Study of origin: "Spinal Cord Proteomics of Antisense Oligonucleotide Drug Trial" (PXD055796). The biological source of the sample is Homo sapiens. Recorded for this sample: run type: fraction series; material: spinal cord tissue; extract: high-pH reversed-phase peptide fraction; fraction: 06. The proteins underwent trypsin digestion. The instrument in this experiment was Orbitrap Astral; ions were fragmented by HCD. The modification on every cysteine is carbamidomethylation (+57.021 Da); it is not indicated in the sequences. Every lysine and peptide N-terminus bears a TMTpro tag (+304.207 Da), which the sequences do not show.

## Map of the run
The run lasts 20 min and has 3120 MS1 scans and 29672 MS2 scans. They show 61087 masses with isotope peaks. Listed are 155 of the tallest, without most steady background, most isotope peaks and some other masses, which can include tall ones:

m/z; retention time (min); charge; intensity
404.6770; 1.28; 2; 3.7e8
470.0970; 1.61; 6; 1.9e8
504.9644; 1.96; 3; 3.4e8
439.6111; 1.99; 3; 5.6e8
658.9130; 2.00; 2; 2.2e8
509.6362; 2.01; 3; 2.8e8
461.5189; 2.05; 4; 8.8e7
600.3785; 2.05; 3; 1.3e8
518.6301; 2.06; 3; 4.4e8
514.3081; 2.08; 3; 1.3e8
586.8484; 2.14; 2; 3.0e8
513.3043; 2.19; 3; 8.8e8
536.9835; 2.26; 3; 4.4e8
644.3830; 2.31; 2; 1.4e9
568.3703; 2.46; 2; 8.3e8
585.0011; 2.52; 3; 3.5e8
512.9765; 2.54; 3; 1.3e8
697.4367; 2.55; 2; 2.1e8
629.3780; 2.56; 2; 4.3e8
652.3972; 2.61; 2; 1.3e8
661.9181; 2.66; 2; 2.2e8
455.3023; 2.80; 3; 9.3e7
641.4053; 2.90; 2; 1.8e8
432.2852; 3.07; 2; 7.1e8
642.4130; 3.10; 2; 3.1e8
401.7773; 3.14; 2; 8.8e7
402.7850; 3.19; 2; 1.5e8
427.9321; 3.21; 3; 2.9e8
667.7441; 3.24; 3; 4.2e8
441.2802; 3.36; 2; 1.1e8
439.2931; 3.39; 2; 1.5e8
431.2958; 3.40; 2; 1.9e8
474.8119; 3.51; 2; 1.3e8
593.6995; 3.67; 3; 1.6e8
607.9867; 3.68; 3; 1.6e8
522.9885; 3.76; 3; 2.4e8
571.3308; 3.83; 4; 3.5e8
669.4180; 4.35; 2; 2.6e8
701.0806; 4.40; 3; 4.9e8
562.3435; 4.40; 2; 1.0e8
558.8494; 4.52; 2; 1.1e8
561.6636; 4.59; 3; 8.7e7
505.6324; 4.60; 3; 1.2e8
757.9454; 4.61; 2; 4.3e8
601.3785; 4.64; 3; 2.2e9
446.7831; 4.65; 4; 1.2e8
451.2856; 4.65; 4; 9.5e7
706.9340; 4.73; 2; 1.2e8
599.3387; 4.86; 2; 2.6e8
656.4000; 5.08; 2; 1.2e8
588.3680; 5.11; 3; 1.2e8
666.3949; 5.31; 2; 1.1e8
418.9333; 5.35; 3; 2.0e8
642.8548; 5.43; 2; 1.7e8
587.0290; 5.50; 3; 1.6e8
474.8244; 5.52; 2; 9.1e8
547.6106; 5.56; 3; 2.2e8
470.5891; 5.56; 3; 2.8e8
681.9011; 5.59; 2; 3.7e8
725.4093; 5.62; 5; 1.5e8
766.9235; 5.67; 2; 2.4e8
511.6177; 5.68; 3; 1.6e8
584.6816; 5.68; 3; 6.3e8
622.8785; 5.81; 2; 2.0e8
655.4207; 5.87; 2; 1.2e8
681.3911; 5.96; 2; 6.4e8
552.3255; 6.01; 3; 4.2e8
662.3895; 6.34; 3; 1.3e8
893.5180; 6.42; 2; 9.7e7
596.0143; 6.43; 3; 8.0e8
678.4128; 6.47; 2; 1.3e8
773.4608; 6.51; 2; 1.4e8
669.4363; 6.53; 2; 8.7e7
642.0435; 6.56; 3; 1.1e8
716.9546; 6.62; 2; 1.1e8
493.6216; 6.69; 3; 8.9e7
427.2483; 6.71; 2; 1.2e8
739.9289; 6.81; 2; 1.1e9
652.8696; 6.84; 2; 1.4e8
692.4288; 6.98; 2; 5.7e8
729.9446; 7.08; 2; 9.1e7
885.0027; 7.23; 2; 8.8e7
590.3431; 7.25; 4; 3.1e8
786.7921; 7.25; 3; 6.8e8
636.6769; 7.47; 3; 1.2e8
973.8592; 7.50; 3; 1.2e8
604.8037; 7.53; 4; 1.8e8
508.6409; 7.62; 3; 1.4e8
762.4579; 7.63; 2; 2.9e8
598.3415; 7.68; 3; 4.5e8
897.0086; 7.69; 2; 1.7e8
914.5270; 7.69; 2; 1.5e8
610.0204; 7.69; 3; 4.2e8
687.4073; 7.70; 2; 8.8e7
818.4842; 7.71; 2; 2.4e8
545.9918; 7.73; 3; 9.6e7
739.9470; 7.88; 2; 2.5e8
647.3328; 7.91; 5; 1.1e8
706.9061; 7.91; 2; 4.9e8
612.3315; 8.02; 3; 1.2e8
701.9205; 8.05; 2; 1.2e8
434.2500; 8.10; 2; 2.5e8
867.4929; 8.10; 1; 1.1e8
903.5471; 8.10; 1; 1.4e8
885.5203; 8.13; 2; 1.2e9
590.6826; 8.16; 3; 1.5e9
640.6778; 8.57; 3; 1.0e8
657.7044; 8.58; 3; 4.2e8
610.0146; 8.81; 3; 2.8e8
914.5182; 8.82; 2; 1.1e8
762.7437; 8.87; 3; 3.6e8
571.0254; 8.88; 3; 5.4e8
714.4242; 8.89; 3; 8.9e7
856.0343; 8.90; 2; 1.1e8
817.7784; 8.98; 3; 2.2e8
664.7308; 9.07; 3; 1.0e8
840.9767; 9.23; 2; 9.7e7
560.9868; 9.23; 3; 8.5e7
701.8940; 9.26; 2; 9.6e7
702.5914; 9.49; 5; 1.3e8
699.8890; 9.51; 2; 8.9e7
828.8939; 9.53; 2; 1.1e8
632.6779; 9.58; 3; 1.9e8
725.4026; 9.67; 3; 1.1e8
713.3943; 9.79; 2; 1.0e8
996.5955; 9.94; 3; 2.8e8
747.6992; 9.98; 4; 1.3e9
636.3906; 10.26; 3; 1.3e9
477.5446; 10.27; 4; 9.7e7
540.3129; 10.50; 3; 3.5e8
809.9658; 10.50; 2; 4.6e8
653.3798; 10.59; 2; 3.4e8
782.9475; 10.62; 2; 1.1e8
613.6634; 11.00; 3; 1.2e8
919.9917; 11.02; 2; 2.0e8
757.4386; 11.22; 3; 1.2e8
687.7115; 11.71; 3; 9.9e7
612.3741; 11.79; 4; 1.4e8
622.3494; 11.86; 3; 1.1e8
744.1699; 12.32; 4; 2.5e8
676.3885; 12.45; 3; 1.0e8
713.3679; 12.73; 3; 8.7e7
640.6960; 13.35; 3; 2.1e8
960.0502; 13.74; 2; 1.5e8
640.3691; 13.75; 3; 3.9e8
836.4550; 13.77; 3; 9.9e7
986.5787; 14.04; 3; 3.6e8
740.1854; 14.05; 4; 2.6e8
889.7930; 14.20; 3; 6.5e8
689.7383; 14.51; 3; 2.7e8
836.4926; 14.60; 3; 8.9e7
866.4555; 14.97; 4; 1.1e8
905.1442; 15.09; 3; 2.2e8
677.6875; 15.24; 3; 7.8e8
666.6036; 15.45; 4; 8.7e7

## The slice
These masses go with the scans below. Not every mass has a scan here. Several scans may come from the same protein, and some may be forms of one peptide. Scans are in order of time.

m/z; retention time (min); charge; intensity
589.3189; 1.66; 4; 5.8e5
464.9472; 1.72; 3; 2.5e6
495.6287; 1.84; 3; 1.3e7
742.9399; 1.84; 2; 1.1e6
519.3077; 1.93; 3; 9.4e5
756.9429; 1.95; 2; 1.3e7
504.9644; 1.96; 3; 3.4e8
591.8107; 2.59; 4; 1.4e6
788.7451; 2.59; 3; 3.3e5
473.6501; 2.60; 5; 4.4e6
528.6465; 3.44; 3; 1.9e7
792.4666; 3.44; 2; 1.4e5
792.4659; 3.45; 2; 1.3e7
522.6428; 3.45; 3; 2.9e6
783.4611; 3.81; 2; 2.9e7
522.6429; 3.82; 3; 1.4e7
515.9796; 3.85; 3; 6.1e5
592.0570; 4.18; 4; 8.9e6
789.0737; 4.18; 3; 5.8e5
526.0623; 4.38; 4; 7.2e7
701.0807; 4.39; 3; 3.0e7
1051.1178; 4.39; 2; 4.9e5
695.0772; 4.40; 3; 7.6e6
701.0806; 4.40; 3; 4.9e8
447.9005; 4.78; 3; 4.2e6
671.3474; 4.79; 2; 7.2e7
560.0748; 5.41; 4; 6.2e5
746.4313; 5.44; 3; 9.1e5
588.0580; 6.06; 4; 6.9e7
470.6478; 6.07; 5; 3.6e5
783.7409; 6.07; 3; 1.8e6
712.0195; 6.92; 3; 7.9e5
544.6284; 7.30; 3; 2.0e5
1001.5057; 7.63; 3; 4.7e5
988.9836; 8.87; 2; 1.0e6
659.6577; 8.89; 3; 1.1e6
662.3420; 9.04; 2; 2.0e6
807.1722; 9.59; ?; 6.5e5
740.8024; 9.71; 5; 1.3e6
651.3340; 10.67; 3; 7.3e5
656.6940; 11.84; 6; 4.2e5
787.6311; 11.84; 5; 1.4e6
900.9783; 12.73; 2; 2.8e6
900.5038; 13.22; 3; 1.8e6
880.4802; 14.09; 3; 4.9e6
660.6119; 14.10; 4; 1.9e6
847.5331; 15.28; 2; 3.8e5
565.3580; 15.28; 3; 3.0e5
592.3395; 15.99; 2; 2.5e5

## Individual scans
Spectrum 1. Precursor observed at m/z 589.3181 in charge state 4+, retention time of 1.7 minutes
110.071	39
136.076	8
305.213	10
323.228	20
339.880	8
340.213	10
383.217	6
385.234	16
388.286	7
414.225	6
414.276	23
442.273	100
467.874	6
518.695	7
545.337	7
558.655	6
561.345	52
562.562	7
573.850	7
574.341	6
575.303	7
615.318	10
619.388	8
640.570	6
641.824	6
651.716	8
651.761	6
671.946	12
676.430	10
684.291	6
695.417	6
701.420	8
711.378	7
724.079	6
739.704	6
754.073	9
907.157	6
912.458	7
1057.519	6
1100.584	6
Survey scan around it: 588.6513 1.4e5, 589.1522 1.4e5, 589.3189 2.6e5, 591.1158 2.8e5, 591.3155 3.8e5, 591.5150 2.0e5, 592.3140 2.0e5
Top candidate: HGSKYLATASTMDHAR
Confidence in the match: weak
Identified fragments: 110.07: Imm-H; 136.08: Imm-Y; 305.21: intact tag; 340.21: b4+++; 383.22: y3+; 414.28: a1+; 442.27: b1+

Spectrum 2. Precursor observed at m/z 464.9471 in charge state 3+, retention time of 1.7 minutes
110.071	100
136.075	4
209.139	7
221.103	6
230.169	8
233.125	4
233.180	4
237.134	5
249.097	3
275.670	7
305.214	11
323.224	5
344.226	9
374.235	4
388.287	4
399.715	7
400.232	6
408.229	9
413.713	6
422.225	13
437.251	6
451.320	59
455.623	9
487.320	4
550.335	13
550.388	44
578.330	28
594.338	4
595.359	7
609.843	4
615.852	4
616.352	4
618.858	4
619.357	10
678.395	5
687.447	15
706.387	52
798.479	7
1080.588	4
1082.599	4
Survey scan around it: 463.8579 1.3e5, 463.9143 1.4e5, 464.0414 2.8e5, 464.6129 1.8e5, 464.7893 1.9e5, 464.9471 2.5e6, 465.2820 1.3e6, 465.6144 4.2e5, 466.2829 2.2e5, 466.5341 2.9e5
Top candidate: GALCHVK
Confidence in the match: moderate
Identified fragments: 110.07: Imm-H; 209.14: HV-CO internal; 237.13: HV internal; 305.21: intact tag; 344.23: y3++; 422.23: b5++; 451.32: y1+; 550.39: y2+; 678.40: a4+; 687.45: y3+; 706.39: b4+

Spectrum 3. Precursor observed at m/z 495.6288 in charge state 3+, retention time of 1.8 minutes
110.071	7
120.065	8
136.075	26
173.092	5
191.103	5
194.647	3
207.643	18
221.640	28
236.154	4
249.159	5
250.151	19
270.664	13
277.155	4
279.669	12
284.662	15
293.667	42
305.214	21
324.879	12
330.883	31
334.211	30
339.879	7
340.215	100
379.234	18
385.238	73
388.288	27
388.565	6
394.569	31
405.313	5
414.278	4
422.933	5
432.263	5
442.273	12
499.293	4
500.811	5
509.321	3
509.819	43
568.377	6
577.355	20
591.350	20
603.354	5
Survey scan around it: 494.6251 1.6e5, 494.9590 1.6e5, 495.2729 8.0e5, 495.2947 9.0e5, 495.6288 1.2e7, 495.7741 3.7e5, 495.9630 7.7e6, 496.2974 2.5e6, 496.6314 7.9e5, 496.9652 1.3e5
Top candidate: HGSKYLAT
Confidence in the match: very strong
Identified fragments: 110.07: Imm-H; 120.07: y1+; 136.08: Imm-Y; 173.09: y2-H2O+; 191.10: y2+; 221.64: b1++; 250.15: b2++; 284.66: b3-H2O++; 293.67: b3++; 305.21: intact tag; 414.28: a1+; 442.27: b1+; 499.29: b2+; 500.81: b4-H2O++; 509.82: b4++; 591.35: b5++

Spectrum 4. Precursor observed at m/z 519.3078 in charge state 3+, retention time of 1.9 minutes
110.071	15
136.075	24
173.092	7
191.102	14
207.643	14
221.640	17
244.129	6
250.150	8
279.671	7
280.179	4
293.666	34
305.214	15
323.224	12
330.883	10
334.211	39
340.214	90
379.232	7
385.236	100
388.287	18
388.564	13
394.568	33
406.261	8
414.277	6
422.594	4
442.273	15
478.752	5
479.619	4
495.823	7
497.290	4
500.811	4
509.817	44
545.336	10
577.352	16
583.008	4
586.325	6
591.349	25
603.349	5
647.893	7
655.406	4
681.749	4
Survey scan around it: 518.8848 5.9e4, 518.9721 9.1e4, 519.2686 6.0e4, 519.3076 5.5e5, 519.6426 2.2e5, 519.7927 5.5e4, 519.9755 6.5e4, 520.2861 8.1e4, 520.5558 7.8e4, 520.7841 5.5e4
Compared with scan 3, the neutral mass is about 71.04 Da heavier. The peaks in common include scan 3's b1+, b1++, b2++, b3++, b4++ and b5++. Moved by the same mass: that scan's y1+ to 191.10 (y2+ here).
Top candidate: HGSKYLATA
Confidence in the match: very strong
Identified fragments: 110.07: Imm-H; 136.08: Imm-Y; 173.09: y2-H2O+; 191.10: y2+; 221.64: b1++; 244.13: y3-H2O+; 250.15: b2++; 293.67: b3++; 305.21: intact tag; 414.28: a1+; 442.27: b1+; 500.81: b4-H2O++; 509.82: b4++; 586.33: b3+; 591.35: b5++; 647.89: b6++

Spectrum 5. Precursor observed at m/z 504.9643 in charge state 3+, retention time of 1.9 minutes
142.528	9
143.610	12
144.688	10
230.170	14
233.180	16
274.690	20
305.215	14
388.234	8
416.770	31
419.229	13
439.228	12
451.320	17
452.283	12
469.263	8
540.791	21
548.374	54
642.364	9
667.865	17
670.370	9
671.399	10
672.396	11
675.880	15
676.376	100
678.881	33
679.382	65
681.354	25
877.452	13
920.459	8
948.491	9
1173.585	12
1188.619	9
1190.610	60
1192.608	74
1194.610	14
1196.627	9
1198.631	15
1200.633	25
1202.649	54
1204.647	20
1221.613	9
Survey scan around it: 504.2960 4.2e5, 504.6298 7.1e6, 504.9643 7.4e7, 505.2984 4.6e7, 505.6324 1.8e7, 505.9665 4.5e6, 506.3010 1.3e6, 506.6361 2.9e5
Top candidate: FGGDRGAPK
Confidence in the match: very strong
Identified fragments: 274.69: y2++; 305.22: intact tag; 416.77: y5++; 419.23: b5++; 439.23: b6-NH3++; 451.32: y1+; 452.28: b1+; 548.37: y2+; 681.35: b4+; 877.45: b6-NH3+; 948.49: b7-NH3+

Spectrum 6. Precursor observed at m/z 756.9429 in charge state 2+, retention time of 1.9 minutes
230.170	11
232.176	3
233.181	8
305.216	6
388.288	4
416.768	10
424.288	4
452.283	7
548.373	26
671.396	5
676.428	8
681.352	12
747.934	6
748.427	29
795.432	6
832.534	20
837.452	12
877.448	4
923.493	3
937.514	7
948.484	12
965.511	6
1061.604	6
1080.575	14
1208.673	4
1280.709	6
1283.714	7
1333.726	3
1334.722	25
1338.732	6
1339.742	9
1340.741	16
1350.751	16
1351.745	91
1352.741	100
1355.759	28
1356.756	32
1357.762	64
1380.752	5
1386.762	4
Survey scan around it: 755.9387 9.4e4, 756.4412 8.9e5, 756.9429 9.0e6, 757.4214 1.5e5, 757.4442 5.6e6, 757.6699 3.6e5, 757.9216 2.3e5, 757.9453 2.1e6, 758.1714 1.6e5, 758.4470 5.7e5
The same neutral mass as scan 5, at another charge and at about the same time. Recurring here: scan 5's b1+, b4+, y2+ and y5++.
Top candidate: FGGDRGAPK
Confidence in the match: very strong
Identified fragments: 305.22: intact tag; 416.77: y5++; 424.29: a1+; 452.28: b1+; 548.37: y2+; 676.43: y4+; 681.35: b4+; 747.93: precursor-H2O++; 748.43: precursor-NH3++; 832.53: y5+; 837.45: b5+; 877.45: b6-NH3+; 937.51: a7+; 948.48: b7-NH3+; 965.51: b7+; 1061.60: y8+

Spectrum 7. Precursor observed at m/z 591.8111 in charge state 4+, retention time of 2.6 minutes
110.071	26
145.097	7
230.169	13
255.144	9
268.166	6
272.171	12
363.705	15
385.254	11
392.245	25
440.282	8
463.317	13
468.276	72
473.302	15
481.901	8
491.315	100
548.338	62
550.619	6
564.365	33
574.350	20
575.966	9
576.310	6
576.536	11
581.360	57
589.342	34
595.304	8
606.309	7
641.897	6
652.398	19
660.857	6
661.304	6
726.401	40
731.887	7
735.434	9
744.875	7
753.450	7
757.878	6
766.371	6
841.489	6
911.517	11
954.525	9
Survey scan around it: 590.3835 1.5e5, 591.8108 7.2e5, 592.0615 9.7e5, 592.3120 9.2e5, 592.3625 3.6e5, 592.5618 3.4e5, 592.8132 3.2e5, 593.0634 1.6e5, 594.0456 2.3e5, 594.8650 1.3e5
Top candidate: YLATASTM[Oxidation]DHARHGFLPR
Confidence in the match: very strong
Identified fragments: 110.07: Imm-H; 255.14: y2-NH3+; 272.17: y2+; 363.71: y6++; 385.25: y3+; 440.28: a1+; 468.28: b1+; 581.36: b2+; 589.34: y5+; 652.40: b3+; 726.40: y6+; 735.43: b4-H2O+; 753.45: b4+; 911.52: b6+

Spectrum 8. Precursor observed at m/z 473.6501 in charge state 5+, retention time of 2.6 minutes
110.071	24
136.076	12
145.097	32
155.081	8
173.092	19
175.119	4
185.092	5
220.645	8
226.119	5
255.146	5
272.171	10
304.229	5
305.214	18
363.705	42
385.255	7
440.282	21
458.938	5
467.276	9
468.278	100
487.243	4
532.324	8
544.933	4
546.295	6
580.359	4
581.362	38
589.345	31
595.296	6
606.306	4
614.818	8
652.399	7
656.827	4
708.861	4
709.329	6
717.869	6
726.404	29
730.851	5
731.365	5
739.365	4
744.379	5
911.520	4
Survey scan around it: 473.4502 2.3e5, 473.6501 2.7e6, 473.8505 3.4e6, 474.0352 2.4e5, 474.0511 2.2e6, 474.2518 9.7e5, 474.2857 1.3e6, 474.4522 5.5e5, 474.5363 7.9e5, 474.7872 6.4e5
The same neutral mass as scan 7, at another charge and at about the same time. Recurring here: that scan's b2+, b3+, b6+, y2+, y3+, y5+, y6+ and y6++.
Top candidate: YLATASTM[Oxidation]DHARHGFLPR
Confidence in the match: very strong
Identified fragments: 110.07: Imm-H; 136.08: Imm-Y; 145.10: AT-CO internal; 155.08: AT-H2O internal; 173.09: AT internal; 175.12: y1+; 255.15: y2-NH3+; 272.17: y2+; 305.21: intact tag; 363.71: y6++; 385.26: y3+; 440.28: a1+; 468.28: b1+; 532.32: y4+; 581.36: b2+; 589.35: y5+; 595.30: y16+++; 652.40: b3+; 726.40: y6+; 911.52: b6+

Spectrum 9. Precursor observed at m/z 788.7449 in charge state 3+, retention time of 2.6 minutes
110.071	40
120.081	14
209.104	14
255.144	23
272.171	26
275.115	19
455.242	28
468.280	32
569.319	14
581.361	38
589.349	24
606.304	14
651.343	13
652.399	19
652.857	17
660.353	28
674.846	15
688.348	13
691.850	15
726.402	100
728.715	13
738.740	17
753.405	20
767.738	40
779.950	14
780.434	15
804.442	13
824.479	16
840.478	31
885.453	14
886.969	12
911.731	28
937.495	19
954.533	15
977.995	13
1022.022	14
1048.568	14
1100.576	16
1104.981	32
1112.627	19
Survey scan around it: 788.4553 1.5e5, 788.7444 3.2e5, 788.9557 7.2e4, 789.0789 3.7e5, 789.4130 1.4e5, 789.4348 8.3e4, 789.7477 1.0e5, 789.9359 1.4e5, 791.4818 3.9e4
The same neutral mass as scan 8, at another charge and at about the same time. Shared peaks include scan 8's b1+, b2+, b3+, y2+, y5+ and y6+.
Top candidate: YLATASTM[Oxidation]DHARHGFLPR
Confidence in the match: strong
Identified fragments: 110.07: Imm-H; 120.08: Imm-F; 255.14: y2-NH3+; 272.17: y2+; 455.24: HGFL internal; 468.28: b1+; 581.36: b2+; 589.35: y5+; 652.40: b3+; 726.40: y6+; 824.48: b5+

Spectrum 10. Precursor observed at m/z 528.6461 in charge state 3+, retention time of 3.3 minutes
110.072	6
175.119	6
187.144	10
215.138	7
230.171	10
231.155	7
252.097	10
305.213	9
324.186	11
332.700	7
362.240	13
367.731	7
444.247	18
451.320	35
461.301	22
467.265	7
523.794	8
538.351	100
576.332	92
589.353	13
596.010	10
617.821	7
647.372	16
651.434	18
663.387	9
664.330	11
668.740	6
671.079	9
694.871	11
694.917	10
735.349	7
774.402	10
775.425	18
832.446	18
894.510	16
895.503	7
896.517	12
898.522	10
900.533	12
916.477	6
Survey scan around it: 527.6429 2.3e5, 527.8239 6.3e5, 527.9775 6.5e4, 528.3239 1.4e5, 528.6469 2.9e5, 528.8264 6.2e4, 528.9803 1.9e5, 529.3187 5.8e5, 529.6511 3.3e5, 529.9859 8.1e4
Top candidate: GVDAQGTLSK
Confidence in the match: very strong
Identified fragments: 187.14: TL-CO internal; 215.14: TL internal; 305.21: intact tag; 362.24: b1+; 451.32: y1+; 461.30: b2+; 538.35: y2+; 576.33: b3+; 647.37: b4+; 651.43: y3+; 775.43: b5+; 832.45: b6+; 916.48: b7-NH3+

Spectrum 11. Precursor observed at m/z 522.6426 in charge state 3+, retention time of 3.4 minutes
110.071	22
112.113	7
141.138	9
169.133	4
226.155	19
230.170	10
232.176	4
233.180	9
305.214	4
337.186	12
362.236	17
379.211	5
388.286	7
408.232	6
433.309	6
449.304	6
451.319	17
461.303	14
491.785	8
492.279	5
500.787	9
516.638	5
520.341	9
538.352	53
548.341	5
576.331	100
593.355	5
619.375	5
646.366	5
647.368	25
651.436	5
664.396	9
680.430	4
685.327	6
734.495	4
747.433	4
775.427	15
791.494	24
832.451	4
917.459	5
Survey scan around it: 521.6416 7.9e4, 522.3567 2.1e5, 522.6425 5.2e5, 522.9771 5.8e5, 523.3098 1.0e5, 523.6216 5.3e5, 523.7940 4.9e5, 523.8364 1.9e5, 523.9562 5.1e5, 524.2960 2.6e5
Relative to scan 10, this peptide measures about 18.01 Da lighter. Recurring here: that scan's b2+, b3+, b4+, b5+, b6+, y1+, y2+ and y3+.
Top candidate: GVDAQGT[Dehydrated]LSK
Confidence in the match: strong
Identified fragments: 305.21: intact tag; 362.24: b1+; 433.31: a2+; 451.32: y1+; 461.30: b2+; 516.64: precursor-H2O+++; 520.34: y2-H2O+; 538.35: y2+; 548.34: a3+; 576.33: b3+; 619.38: a4+; 647.37: b4+; 651.44: y3+; 747.43: a5+; 775.43: b5+; 791.49: y5+; 832.45: b6+

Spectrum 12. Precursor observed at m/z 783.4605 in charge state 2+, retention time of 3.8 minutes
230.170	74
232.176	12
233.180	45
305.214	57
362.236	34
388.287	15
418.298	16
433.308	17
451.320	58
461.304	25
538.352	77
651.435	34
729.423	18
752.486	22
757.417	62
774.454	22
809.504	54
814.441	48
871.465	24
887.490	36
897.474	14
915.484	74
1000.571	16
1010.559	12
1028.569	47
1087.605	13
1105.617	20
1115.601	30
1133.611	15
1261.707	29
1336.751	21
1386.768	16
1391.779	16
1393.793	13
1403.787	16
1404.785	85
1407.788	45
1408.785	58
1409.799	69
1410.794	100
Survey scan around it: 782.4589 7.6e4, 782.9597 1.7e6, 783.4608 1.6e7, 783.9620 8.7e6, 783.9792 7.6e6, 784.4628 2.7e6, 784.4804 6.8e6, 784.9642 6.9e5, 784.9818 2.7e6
The same neutral mass as scan 11, at another charge and at about the same time. A modification may sit on another residue here, which would move the fragments between the two sites. Shared peaks include that scan's b1+, b2+, y1+, y2+ and y3+.
Top candidate: GVD[Dehydrated]AQGTLSK
Confidence in the match: strong
Identified fragments: 305.21: intact tag; 362.24: b1+; 433.31: a2+; 451.32: y1+; 461.30: b2+; 538.35: y2+; 651.44: y3+; 729.42: a5+; 752.49: y4+; 757.42: b5+; 774.45: precursor-H2O++; 809.50: y5+; 814.44: b6+; 887.49: a7+; 897.47: b7-H2O+; 915.48: b7+; 1000.57: a8+; 1010.56: b8-H2O+; 1028.57: b8+; 1087.61: y8-H2O+; 1105.62: y8+; 1115.60: b9+

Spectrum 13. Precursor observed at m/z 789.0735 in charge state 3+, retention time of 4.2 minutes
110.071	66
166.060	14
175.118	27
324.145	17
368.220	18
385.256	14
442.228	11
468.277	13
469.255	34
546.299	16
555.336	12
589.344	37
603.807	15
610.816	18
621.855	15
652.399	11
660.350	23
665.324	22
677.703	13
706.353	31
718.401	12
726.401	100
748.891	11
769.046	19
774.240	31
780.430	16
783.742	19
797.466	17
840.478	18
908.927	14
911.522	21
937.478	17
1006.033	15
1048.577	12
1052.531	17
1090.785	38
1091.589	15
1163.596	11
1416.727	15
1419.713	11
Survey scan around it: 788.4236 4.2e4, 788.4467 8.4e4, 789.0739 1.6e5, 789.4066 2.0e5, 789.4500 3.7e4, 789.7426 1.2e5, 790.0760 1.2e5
Relative to scan 7, this peptide measures about 0.98 Da heavier. The peaks in common include that scan's b1+, b3+, b6+, y3+, y5+ and y6+.
Top candidate: YLATASTM[Oxidation]DHAR[Deamidated]HGFLPR
Confidence in the match: strong
Identified fragments: 110.07: Imm-H; 175.12: y1+; 385.26: y3+; 468.28: b1+; 469.26: y8-NH3++; 546.30: y9++; 589.34: y5+; 603.81: y10++; 652.40: b3+; 706.35: b10++; 726.40: y6+; 908.93: b14-NH3++; 911.52: b6+; 1091.59: y9+

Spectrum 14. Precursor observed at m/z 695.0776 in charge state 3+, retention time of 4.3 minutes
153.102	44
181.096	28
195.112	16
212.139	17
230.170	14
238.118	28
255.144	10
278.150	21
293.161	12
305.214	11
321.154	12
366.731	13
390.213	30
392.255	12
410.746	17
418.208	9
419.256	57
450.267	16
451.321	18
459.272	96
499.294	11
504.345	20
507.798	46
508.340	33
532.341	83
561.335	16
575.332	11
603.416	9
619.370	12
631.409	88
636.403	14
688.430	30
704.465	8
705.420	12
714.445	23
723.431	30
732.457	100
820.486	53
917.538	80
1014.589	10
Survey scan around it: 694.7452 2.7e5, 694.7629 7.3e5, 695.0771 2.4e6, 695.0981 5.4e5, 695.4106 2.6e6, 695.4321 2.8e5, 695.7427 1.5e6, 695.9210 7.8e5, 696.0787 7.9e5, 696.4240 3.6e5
Top candidate: no reliable match

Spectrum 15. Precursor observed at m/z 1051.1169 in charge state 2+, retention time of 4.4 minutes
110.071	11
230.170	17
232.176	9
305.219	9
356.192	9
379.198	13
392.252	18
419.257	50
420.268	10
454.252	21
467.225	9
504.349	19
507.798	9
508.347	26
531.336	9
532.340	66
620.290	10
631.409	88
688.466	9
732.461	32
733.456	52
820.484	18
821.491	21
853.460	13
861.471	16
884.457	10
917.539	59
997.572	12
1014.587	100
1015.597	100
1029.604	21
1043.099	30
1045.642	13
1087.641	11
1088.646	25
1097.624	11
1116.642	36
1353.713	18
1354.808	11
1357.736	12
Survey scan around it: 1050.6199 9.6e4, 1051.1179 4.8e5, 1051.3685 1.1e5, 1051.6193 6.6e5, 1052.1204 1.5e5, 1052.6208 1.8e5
Top candidate: NIVTPR[Deamidated]TPPPSQGK
Confidence in the match: strong
Identified fragments: 356.19: TPR[Deamidated] internal; 379.20: PPPS internal; 419.26: b1+; 467.23: PPSQG internal; 504.35: a2+; 507.80: y7++; 532.34: b2+; 631.41: b3+; 732.46: b4+; 820.48: y5+; 917.54: y6+; 997.57: y7-NH3+; 1014.59: y7+; 1015.60: y7+ isotope; 1087.64: b7+; 1097.62: y8-H2O+

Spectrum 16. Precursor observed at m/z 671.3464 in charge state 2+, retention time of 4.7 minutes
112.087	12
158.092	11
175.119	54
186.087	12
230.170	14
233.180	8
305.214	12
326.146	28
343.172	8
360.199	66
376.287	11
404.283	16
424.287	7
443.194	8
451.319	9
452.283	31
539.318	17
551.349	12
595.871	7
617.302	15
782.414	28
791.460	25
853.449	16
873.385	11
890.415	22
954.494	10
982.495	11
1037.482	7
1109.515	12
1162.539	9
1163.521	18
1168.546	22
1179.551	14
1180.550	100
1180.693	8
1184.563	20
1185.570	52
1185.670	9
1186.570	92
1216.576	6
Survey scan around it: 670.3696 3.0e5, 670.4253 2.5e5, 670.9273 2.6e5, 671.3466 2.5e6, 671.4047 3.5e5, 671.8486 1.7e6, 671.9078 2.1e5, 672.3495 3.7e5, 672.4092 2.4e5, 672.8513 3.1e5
Top candidate: FSWGAEGQR
Confidence in the match: very strong
Identified fragments: 112.09: Imm-R-NH3; 158.09: y1-NH3+; 175.12: y1+; 305.21: intact tag; 343.17: y3-NH3+; 360.20: y3+; 424.29: a1+; 452.28: b1+; 539.32: b2+; 617.30: y6+; 782.41: b4+; 853.45: b5+; 873.39: y8-NH3+; 890.42: y8+; 954.49: a6+; 982.50: b6+

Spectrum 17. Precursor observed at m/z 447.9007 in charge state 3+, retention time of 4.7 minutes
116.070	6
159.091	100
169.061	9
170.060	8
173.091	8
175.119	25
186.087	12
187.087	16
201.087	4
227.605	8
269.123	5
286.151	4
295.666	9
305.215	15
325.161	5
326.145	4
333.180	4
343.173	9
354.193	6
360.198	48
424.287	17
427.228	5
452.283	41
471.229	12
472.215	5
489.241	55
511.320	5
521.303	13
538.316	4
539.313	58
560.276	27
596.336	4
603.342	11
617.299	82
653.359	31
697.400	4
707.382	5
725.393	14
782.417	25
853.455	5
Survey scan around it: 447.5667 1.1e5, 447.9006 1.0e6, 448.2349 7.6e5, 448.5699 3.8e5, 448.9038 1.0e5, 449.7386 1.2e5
Same neutral mass as scan 16, in a different charge state and at about the same time. The peaks in common include scan 16's b1+, b2+, b4+, b5+, y1+, y3+ and y6+.
Top candidate: FSWGAEGQR
Confidence in the match: very strong
Identified fragments: 159.09: Imm-W; 173.09: AE-CO internal; 175.12: y1+; 186.09: GQ internal; 201.09: AE internal; 286.15: y2-NH3+; 305.22: intact tag; 343.17: y3-NH3+; 360.20: y3+; 424.29: a1+; 452.28: b1+; 471.23: y4-H2O+; 472.22: y4-NH3+; 489.24: y4+; 511.32: a2+; 521.30: b2-H2O+; 539.31: b2+; 560.28: y5+; 617.30: y6+; 697.40: a3+; 707.38: b3-H2O+; 725.39: b3+; 782.42: b4+; 853.46: b5+

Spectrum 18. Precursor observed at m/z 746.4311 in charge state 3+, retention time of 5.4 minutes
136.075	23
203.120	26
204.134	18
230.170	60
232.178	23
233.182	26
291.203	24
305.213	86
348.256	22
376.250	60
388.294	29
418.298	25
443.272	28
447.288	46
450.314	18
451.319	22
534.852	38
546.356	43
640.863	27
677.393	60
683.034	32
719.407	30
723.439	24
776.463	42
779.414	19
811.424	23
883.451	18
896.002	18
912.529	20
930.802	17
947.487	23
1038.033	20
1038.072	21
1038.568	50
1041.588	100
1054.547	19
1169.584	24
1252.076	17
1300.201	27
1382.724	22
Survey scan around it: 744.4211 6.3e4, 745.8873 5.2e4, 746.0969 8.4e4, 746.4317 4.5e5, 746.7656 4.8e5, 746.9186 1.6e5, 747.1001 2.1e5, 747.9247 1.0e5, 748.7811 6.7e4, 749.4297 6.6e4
Top candidate: AAVMVYDDANKK
Confidence in the match: very strong
Identified fragments: 136.08: Imm-Y; 305.21: intact tag; 348.26: a1+; 376.25: b1+; 447.29: b2+; 451.32: y1+; 534.85: y4++; 546.36: b3+; 677.39: b4+; 776.46: b5+; 896.00: y10++; 1054.55: b7+; 1169.58: b8+

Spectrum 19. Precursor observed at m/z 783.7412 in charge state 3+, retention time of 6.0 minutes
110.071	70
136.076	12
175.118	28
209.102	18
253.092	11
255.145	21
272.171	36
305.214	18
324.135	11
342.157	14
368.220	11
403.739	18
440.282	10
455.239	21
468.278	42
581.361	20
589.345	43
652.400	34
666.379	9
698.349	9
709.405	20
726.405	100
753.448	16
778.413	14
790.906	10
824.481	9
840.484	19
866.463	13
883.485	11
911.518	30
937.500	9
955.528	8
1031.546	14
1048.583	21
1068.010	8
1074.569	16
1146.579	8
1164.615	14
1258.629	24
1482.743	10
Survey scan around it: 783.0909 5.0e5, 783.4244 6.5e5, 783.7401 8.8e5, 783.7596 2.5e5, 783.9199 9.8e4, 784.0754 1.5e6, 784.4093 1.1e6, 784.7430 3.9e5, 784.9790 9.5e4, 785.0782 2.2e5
Relative to scan 13, this peptide measures about 16.00 Da lighter. Shared peaks include that scan's b1+, b3+, b6+, y1+, y5+ and y6+. Shifted by that mass, divided by the ion's charge: that scan's b10++ to 698.35.
Top candidate: YLATASTMDHAR[Deamidated]HGFLPR
Confidence in the match: strong
Identified fragments: 110.07: Imm-H; 136.08: Imm-Y; 175.12: y1+; 209.10: HA internal; 253.09: DH internal; 255.15: y2-NH3+; 272.17: y2+; 305.21: intact tag; 342.16: HGF internal; 440.28: a1+; 455.24: HGFL internal; 468.28: b1+; 581.36: b2+; 589.35: y5+; 652.40: b3+; 698.35: b10++; 726.41: y6+; 753.45: b4+; 824.48: b5+; 866.46: y7-NH3+; 883.49: y7+; 911.52: b6+; 937.50: y8-NH3+; 1074.57: y9-NH3+; 1258.63: b9+

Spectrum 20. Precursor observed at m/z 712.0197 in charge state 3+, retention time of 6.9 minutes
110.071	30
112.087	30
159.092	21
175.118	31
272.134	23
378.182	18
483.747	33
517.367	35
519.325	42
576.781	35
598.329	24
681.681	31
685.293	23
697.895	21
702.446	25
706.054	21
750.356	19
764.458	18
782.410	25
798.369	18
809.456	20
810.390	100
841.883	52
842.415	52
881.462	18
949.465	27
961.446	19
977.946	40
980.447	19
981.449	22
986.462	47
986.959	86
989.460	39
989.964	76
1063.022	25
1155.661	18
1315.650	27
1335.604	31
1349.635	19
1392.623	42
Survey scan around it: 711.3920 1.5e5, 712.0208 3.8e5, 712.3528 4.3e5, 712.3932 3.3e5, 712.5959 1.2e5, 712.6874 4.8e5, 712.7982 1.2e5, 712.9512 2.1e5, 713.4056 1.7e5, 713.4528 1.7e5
Top candidate: FSWGAEGQ[Deamidated]RPGFGYGGR
Confidence in the match: strong
Identified fragments: 112.09: Imm-R-NH3; 159.09: Imm-W; 175.12: y1+; 272.13: y3-NH3+; 483.75: y9++; 576.78: y11++; 782.41: b4+; 798.37: y15++; 810.39: y8+; 841.88: y16++; 949.47: y9-NH3+; 1335.60: y13-NH3+; 1392.62: y14-NH3+

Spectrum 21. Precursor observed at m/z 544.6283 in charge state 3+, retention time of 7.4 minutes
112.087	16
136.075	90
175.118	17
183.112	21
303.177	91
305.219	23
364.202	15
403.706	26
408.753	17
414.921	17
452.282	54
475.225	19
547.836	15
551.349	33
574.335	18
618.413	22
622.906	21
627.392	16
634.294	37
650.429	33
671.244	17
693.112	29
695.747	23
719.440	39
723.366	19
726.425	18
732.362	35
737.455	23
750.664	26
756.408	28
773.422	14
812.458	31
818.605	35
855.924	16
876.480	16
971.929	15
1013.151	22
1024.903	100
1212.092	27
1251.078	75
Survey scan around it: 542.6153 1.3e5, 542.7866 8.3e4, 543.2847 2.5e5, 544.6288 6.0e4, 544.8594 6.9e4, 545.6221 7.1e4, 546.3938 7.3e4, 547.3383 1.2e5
Top candidate: FVVSYVSAGN[Deamidated]QR
Confidence in the match: very strong
Identified fragments: 112.09: Imm-R-NH3; 136.08: Imm-Y; 175.12: y1+; 303.18: y2+; 452.28: b1+; 475.23: y4+; 551.35: b2+; 719.44: b4-H2O+; 732.36: y7+; 737.46: b4+

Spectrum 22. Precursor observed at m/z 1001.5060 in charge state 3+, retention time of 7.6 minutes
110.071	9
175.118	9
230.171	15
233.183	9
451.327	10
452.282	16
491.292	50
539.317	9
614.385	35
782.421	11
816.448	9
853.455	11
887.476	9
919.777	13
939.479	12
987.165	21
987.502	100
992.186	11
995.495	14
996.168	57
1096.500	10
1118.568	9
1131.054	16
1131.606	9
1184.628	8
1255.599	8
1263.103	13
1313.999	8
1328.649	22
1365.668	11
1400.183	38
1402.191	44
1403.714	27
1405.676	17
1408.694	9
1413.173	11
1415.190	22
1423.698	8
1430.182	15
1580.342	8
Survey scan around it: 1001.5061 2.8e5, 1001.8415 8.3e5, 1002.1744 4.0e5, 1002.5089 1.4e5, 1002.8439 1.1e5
Top candidate: FSWGAEGQRPGFGYGGR[Deamidated]ASDYK
Confidence in the match: very weak
Could also be: FSWGAEGQR[Deamidated]PGFGYGGRASDYK (very weak); FSWGAEGQ[Deamidated]RPGFGYGGRASDYK (very weak)
The doubt is over which residue is modified.
Identified fragments (first sequence): 451.33: y1+; 452.28: b1+; 539.32: b2+; 614.39: y2+; 782.42: b4+; 816.45: y4+; 853.46: b5+; 887.48: y5+; 995.50: precursor-H2O+++; 1131.05: y19-NH3++; 1403.71: b10-NH3+

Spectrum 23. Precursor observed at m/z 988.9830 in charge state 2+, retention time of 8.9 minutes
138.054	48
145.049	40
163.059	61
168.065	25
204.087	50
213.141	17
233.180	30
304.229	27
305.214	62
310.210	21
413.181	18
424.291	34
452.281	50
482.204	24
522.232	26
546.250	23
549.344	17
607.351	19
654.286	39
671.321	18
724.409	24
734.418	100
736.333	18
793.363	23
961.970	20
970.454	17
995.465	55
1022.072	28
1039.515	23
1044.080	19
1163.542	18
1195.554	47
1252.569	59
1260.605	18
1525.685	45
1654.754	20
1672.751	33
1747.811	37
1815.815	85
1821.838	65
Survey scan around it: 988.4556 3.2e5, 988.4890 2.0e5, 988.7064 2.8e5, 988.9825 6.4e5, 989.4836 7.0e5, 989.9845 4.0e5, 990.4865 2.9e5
Against scan 17, the neutral mass is about 635.27 Da heavier. Recurring here: scan 17's b1+. Shifted by that mass: that scan's y3+ to 995.47 (y10+ here), y5+ to 1195.55 (y12+ here), y6+ to 1252.57 (y13+ here).
Top candidate: FSWGAEGQRPGFGYGG
Confidence in the match: strong
Identified fragments: 305.21: intact tag; 424.29: a1+; 452.28: b1+; 522.23: PGFGY internal; 654.29: y7+; 793.36: y8-NH3+; 995.47: y10+; 1039.52: b7+; 1195.55: y12+; 1252.57: y13+; 1525.69: y15+

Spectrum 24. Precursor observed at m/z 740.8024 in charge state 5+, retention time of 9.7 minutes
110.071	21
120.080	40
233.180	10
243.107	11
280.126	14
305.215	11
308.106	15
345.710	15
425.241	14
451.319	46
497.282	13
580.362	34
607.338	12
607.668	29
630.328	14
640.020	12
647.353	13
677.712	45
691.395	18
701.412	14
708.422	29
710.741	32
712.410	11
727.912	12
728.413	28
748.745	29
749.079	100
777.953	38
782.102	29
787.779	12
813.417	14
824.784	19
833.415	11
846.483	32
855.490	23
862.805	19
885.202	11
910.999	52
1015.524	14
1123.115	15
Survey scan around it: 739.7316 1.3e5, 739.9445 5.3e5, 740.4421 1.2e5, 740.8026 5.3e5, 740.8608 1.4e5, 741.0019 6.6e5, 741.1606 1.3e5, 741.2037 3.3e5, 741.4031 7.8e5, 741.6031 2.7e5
Top candidate: CKPVNTFVHEPLVDVQNVCFQEK
Confidence in the match: very strong
Identified fragments: 110.07: Imm-H; 120.08: Imm-F; 243.11: QN internal; 305.22: intact tag; 308.11: CF internal; 345.71: y3-H2O++; 425.24: PLVD internal; 451.32: y1+; 580.36: y2+; 607.67: b10+++; 640.02: b11+++; 677.71: b12+++; 691.40: y3-NH3+; 708.42: y3+; 710.74: b13+++; 728.41: b7++; 749.08: b14+++; 777.95: b8++; 782.10: b15+++; 824.78: b16+++; 846.48: b9++; 855.49: y4+; 862.81: b17+++; 911.00: b10++; 1015.52: y5+; 1123.12: b14++

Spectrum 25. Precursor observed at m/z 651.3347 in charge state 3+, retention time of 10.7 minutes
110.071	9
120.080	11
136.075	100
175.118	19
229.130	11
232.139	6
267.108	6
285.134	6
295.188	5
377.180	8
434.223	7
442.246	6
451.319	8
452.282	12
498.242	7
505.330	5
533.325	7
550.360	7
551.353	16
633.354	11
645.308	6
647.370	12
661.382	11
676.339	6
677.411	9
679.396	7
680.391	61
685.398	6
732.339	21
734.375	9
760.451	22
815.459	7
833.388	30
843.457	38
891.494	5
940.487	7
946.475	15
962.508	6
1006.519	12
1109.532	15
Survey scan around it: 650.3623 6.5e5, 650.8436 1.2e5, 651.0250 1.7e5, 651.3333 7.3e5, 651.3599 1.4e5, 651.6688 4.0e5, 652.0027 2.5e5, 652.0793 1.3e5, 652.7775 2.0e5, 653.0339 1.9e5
Top candidate: FVEYYLTSFHEGR
Confidence in the match: very strong
Identified fragments: 110.07: Imm-H; 120.08: Imm-F; 136.08: Imm-Y; 175.12: y1+; 232.14: y2+; 267.11: HE internal; 285.13: FH internal; 452.28: b1+; 498.24: y4+; 551.35: b2+; 645.31: y5+; 680.39: b3+; 732.34: y6+; 815.46: a4+; 833.39: y7+; 843.46: b4+; 946.48: y8+; 1006.52: b5+; 1109.53: y9+
Probably mixed in: NEVLMVNIGSLSTGGR (3+), giving 647.37: b3+; 734.38: y8+; 760.45: b4+; 891.49: b5+

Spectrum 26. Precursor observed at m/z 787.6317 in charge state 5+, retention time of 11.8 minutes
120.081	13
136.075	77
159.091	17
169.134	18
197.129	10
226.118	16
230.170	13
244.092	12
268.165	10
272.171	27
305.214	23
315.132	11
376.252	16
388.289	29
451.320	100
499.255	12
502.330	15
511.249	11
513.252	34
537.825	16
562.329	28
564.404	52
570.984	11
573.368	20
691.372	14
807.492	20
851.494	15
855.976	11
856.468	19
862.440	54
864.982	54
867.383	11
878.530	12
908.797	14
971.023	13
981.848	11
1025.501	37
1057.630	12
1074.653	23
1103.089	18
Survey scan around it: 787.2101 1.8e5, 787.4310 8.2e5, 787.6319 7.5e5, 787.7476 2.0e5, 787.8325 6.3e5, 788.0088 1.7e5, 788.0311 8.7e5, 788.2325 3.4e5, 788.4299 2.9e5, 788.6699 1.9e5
Top candidate: AWEGNYLASKPDTPQTSGTFVPVANELK via the M+1 peak
Confidence in the match: strong
Identified fragments: 120.08: Imm-F; 136.08: Imm-Y; 159.09: Imm-W; 169.13: VP-CO internal; 197.13: VP internal; 226.12: PQ internal; 244.09: NE internal; 268.17: PVA internal; 305.21: intact tag; 315.13: ANE internal; 376.25: b1+; 451.32: y1+; 511.25: PVANE internal; 537.83: y7++; 562.33: b2+; 564.40: y2+; 691.37: b3+; 807.49: y4+; 855.98: b10-H2O++; 856.47: b10-NH3++; 862.44: b5+; 864.98: b10++; 878.53: y5+; 971.02: b12++; 1025.50: b6+; 1057.63: y7-NH3+; 1074.65: y7+; 1103.09: y18++

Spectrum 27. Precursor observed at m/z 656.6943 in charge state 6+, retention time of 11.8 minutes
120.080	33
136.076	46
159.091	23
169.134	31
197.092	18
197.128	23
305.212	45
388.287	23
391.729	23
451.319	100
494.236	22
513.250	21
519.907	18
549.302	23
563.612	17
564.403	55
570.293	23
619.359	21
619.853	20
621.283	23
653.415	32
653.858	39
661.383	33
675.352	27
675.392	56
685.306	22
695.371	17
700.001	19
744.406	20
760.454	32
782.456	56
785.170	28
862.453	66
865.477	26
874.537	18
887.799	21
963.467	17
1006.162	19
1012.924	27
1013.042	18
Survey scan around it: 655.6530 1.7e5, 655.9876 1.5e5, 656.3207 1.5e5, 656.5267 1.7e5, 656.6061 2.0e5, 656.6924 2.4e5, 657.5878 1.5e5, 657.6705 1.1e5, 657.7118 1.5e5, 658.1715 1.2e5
Top candidate: AWEGNYLASKPDTPQTSGTFVPVANELK via the M+2 peak
Confidence in the match: weak
Identified fragments: 120.08: Imm-F; 136.08: Imm-Y; 159.09: Imm-W; 305.21: intact tag; 451.32: y1+; 564.40: y2+; 862.45: b5+; 1013.04: b13-NH3++

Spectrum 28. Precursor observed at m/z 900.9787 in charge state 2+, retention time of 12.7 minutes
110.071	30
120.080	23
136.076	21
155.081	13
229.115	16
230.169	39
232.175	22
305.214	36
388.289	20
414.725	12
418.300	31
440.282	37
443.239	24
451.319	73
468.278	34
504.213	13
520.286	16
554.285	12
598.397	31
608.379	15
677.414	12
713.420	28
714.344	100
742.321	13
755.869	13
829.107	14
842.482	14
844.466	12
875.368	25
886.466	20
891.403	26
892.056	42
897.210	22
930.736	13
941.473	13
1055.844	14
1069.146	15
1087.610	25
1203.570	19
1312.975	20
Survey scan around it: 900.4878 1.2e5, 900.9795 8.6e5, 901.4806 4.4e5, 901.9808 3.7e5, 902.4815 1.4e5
Top candidate: YMDINFDFK
Confidence in the match: moderate
Could also be: YMDVQFDFK (very weak)
The fragments do not clearly separate these candidates.
Identified fragments (first sequence): 120.08: Imm-F; 136.08: Imm-Y; 305.21: intact tag; 440.28: a1+; 451.32: y1+; 468.28: b1+; 713.42: y3+; 714.34: b3+; 842.48: y4-H2O+; 941.47: b5+; 1087.61: y6+; 1203.57: b7+

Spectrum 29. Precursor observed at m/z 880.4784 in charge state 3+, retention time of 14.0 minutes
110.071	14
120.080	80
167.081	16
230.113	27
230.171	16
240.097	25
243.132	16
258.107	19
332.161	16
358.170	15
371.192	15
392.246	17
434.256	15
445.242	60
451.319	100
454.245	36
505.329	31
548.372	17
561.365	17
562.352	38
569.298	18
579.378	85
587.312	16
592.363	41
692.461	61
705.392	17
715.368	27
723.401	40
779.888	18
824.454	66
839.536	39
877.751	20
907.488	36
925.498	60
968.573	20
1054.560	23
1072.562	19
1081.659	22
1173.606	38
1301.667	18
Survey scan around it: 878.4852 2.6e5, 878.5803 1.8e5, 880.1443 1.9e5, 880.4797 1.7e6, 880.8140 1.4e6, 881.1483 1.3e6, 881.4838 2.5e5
Top candidate: SISMTTFTQQEIEFLQK
Confidence in the match: very strong
Identified fragments: 120.08: Imm-F; 230.11: TQ internal; 240.10: QE-H2O internal; 243.13: EI internal; 258.11: QE internal; 332.16: ISM internal; 358.17: TQQ internal; 371.19: QEI internal; 392.25: b1+; 451.32: y1+; 505.33: b2+; 561.37: y2-H2O+; 562.35: y2-NH3+; 579.38: y2+; 592.36: b3+; 692.46: y3+; 705.39: b4-H2O+; 723.40: b4+; 824.45: b5+; 839.54: y4+; 907.49: b6-H2O+; 925.50: b6+; 968.57: y5+; 1054.56: b7-H2O+; 1072.56: b7+; 1081.66: y6+; 1173.61: b8+; 1301.67: b9+

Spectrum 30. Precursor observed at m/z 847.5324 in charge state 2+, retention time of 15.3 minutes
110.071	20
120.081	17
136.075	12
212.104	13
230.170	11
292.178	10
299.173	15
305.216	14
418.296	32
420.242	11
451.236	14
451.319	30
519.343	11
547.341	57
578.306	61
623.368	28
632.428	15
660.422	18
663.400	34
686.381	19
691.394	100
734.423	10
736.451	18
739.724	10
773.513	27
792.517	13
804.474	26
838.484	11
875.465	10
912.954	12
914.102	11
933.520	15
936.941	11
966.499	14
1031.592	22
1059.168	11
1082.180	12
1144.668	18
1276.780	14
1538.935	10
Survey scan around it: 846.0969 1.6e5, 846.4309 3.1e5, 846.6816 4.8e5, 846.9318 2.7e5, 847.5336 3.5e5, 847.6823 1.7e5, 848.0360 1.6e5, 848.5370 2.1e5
Top candidate: LEILEELVK
Confidence in the match: very strong
Identified fragments: 305.22: intact tag; 418.30: b1+; 451.32: y1+; 519.34: a2+; 547.34: b2+; 632.43: a3+; 660.42: b3+; 773.51: b4+; 792.52: y4+; 1031.59: b6+; 1144.67: b7+; 1276.78: y8+

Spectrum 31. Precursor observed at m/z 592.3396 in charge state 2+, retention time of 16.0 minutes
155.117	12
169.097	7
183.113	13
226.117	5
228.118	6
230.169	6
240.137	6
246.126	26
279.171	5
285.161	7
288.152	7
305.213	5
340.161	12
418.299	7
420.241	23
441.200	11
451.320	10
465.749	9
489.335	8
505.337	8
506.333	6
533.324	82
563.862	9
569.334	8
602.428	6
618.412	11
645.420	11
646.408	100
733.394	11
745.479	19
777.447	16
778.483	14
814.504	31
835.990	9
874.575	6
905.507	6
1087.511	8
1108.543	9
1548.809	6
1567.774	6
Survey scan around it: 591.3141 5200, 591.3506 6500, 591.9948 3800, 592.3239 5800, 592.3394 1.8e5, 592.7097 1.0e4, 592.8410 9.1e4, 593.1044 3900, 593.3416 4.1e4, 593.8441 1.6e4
Top candidate: DLIVCLF
Confidence in the match: strong
Identified fragments: 279.17: y2+; 305.21: intact tag; 420.24: b1+; 533.32: b2+; 618.41: a3+; 646.41: b3+; 745.48: b4+; 905.51: b5+

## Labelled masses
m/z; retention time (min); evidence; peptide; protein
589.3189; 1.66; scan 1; HGSKYLATASTMDHAR (uncertain); MBP, if the peptide is right
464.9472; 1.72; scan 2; GALCHVK (uncertain); RAPGEF3, if the peptide is right
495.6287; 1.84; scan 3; HGSKYLAT; MBP
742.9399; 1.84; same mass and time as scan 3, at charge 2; HGSKYLAT; MBP
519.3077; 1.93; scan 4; HGSKYLATA; MBP
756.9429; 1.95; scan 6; FGGDRGAPK; MBP
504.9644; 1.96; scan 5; FGGDRGAPK; MBP
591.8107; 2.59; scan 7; YLATASTM[Oxidation]DHARHGFLPR; MBP
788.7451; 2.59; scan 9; YLATASTM[Oxidation]DHARHGFLPR; MBP
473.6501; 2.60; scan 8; YLATASTM[Oxidation]DHARHGFLPR; MBP
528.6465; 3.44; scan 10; GVDAQGTLSK; MBP
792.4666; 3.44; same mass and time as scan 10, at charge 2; GVDAQGTLSK; MBP
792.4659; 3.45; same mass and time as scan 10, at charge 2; GVDAQGTLSK; MBP
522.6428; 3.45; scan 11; GVDAQGT[Dehydrated]LSK; MBP
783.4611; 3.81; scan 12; GVD[Dehydrated]AQGTLSK; MBP
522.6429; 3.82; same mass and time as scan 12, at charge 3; GVD[Dehydrated]AQGTLSK; MBP
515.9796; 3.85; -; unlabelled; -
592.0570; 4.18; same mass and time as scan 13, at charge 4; YLATASTM[Oxidation]DHAR[Deamidated]HGFLPR; MBP
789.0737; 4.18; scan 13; YLATASTM[Oxidation]DHAR[Deamidated]HGFLPR; MBP
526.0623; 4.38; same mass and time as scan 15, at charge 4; NIVTPR[Deamidated]TPPPSQGK; MBP
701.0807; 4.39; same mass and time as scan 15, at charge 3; NIVTPR[Deamidated]TPPPSQGK; MBP
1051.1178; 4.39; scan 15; NIVTPR[Deamidated]TPPPSQGK; MBP
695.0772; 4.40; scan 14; unlabelled; -
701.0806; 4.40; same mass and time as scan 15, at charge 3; NIVTPR[Deamidated]TPPPSQGK; MBP
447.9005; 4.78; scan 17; FSWGAEGQR; MBP
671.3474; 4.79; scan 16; FSWGAEGQR; MBP
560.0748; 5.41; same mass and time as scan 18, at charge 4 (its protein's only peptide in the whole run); AAVMVYDDANKK; ENAH (rests on one peptide)
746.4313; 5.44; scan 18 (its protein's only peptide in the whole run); AAVMVYDDANKK; ENAH (rests on one peptide)
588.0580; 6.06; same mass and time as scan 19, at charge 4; YLATASTMDHAR[Deamidated]HGFLPR; MBP
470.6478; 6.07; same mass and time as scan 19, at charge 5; YLATASTMDHAR[Deamidated]HGFLPR; MBP
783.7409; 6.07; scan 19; YLATASTMDHAR[Deamidated]HGFLPR; MBP
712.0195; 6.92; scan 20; FSWGAEGQ[Deamidated]RPGFGYGGR; MBP
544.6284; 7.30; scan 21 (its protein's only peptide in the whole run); FVVSYVSAGN[Deamidated]QR; TNXB (rests on one peptide)
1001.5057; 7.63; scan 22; FSWGAEGQRPGFGYGGR[Deamidated]ASDYK (only a guess); MBP, if the peptide is right
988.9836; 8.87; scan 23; FSWGAEGQRPGFGYGG; MBP
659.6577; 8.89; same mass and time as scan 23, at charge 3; FSWGAEGQRPGFGYGG; MBP
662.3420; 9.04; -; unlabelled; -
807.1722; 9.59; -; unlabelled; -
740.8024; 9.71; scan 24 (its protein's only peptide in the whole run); CKPVNTFVHEPLVDVQNVCFQEK; RNASE1 (rests on one peptide)
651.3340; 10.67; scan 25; FVEYYLTSFHEGR; OSBPL11
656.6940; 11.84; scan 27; AWEGNYLASKPDTPQTSGTFVPVANELK via the M+2 peak (uncertain); MYO1D, if the peptide is right
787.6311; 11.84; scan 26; AWEGNYLASKPDTPQTSGTFVPVANELK via the M+1 peak; MYO1D
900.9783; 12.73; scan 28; YMDINFDFK (uncertain); MYO1D (or a close relative), if the peptide is right
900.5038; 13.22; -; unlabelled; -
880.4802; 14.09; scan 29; SISMTTFTQQEIEFLQK; AGFG1
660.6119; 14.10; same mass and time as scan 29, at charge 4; SISMTTFTQQEIEFLQK; AGFG1
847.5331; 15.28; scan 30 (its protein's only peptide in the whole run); LEILEELVK; TNXB (rests on one peptide)
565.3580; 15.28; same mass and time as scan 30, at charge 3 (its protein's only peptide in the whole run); LEILEELVK; TNXB (rests on one peptide)
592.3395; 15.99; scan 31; DLIVCLF; MYO1D

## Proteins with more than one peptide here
- Scans 3, 4, 5, 6, 7, 8, 9, 10, 11, 12, 13, 15, 16, 17, 19, 20 and 23: 9 peptides of Myelin basic protein (MBP, P02686). These scans cover residues 144-165, 179-187, 226-239, 248-264 and 277-286 of its 304 residues. Scans 1 and 22 may belong here too.
- Scans 21 and 30: 2 peptides of Tenascin-X (TNXB, P22105). These scans cover residues 107-115 and 870-881 of its 4244 residues.
- Scans 26 and 31: 2 peptides of Unconventional myosin-Id (MYO1D, O94832). These scans cover residues 822-849 and 926-932 of its 1006 residues. Scans 27 and 28 may belong here too.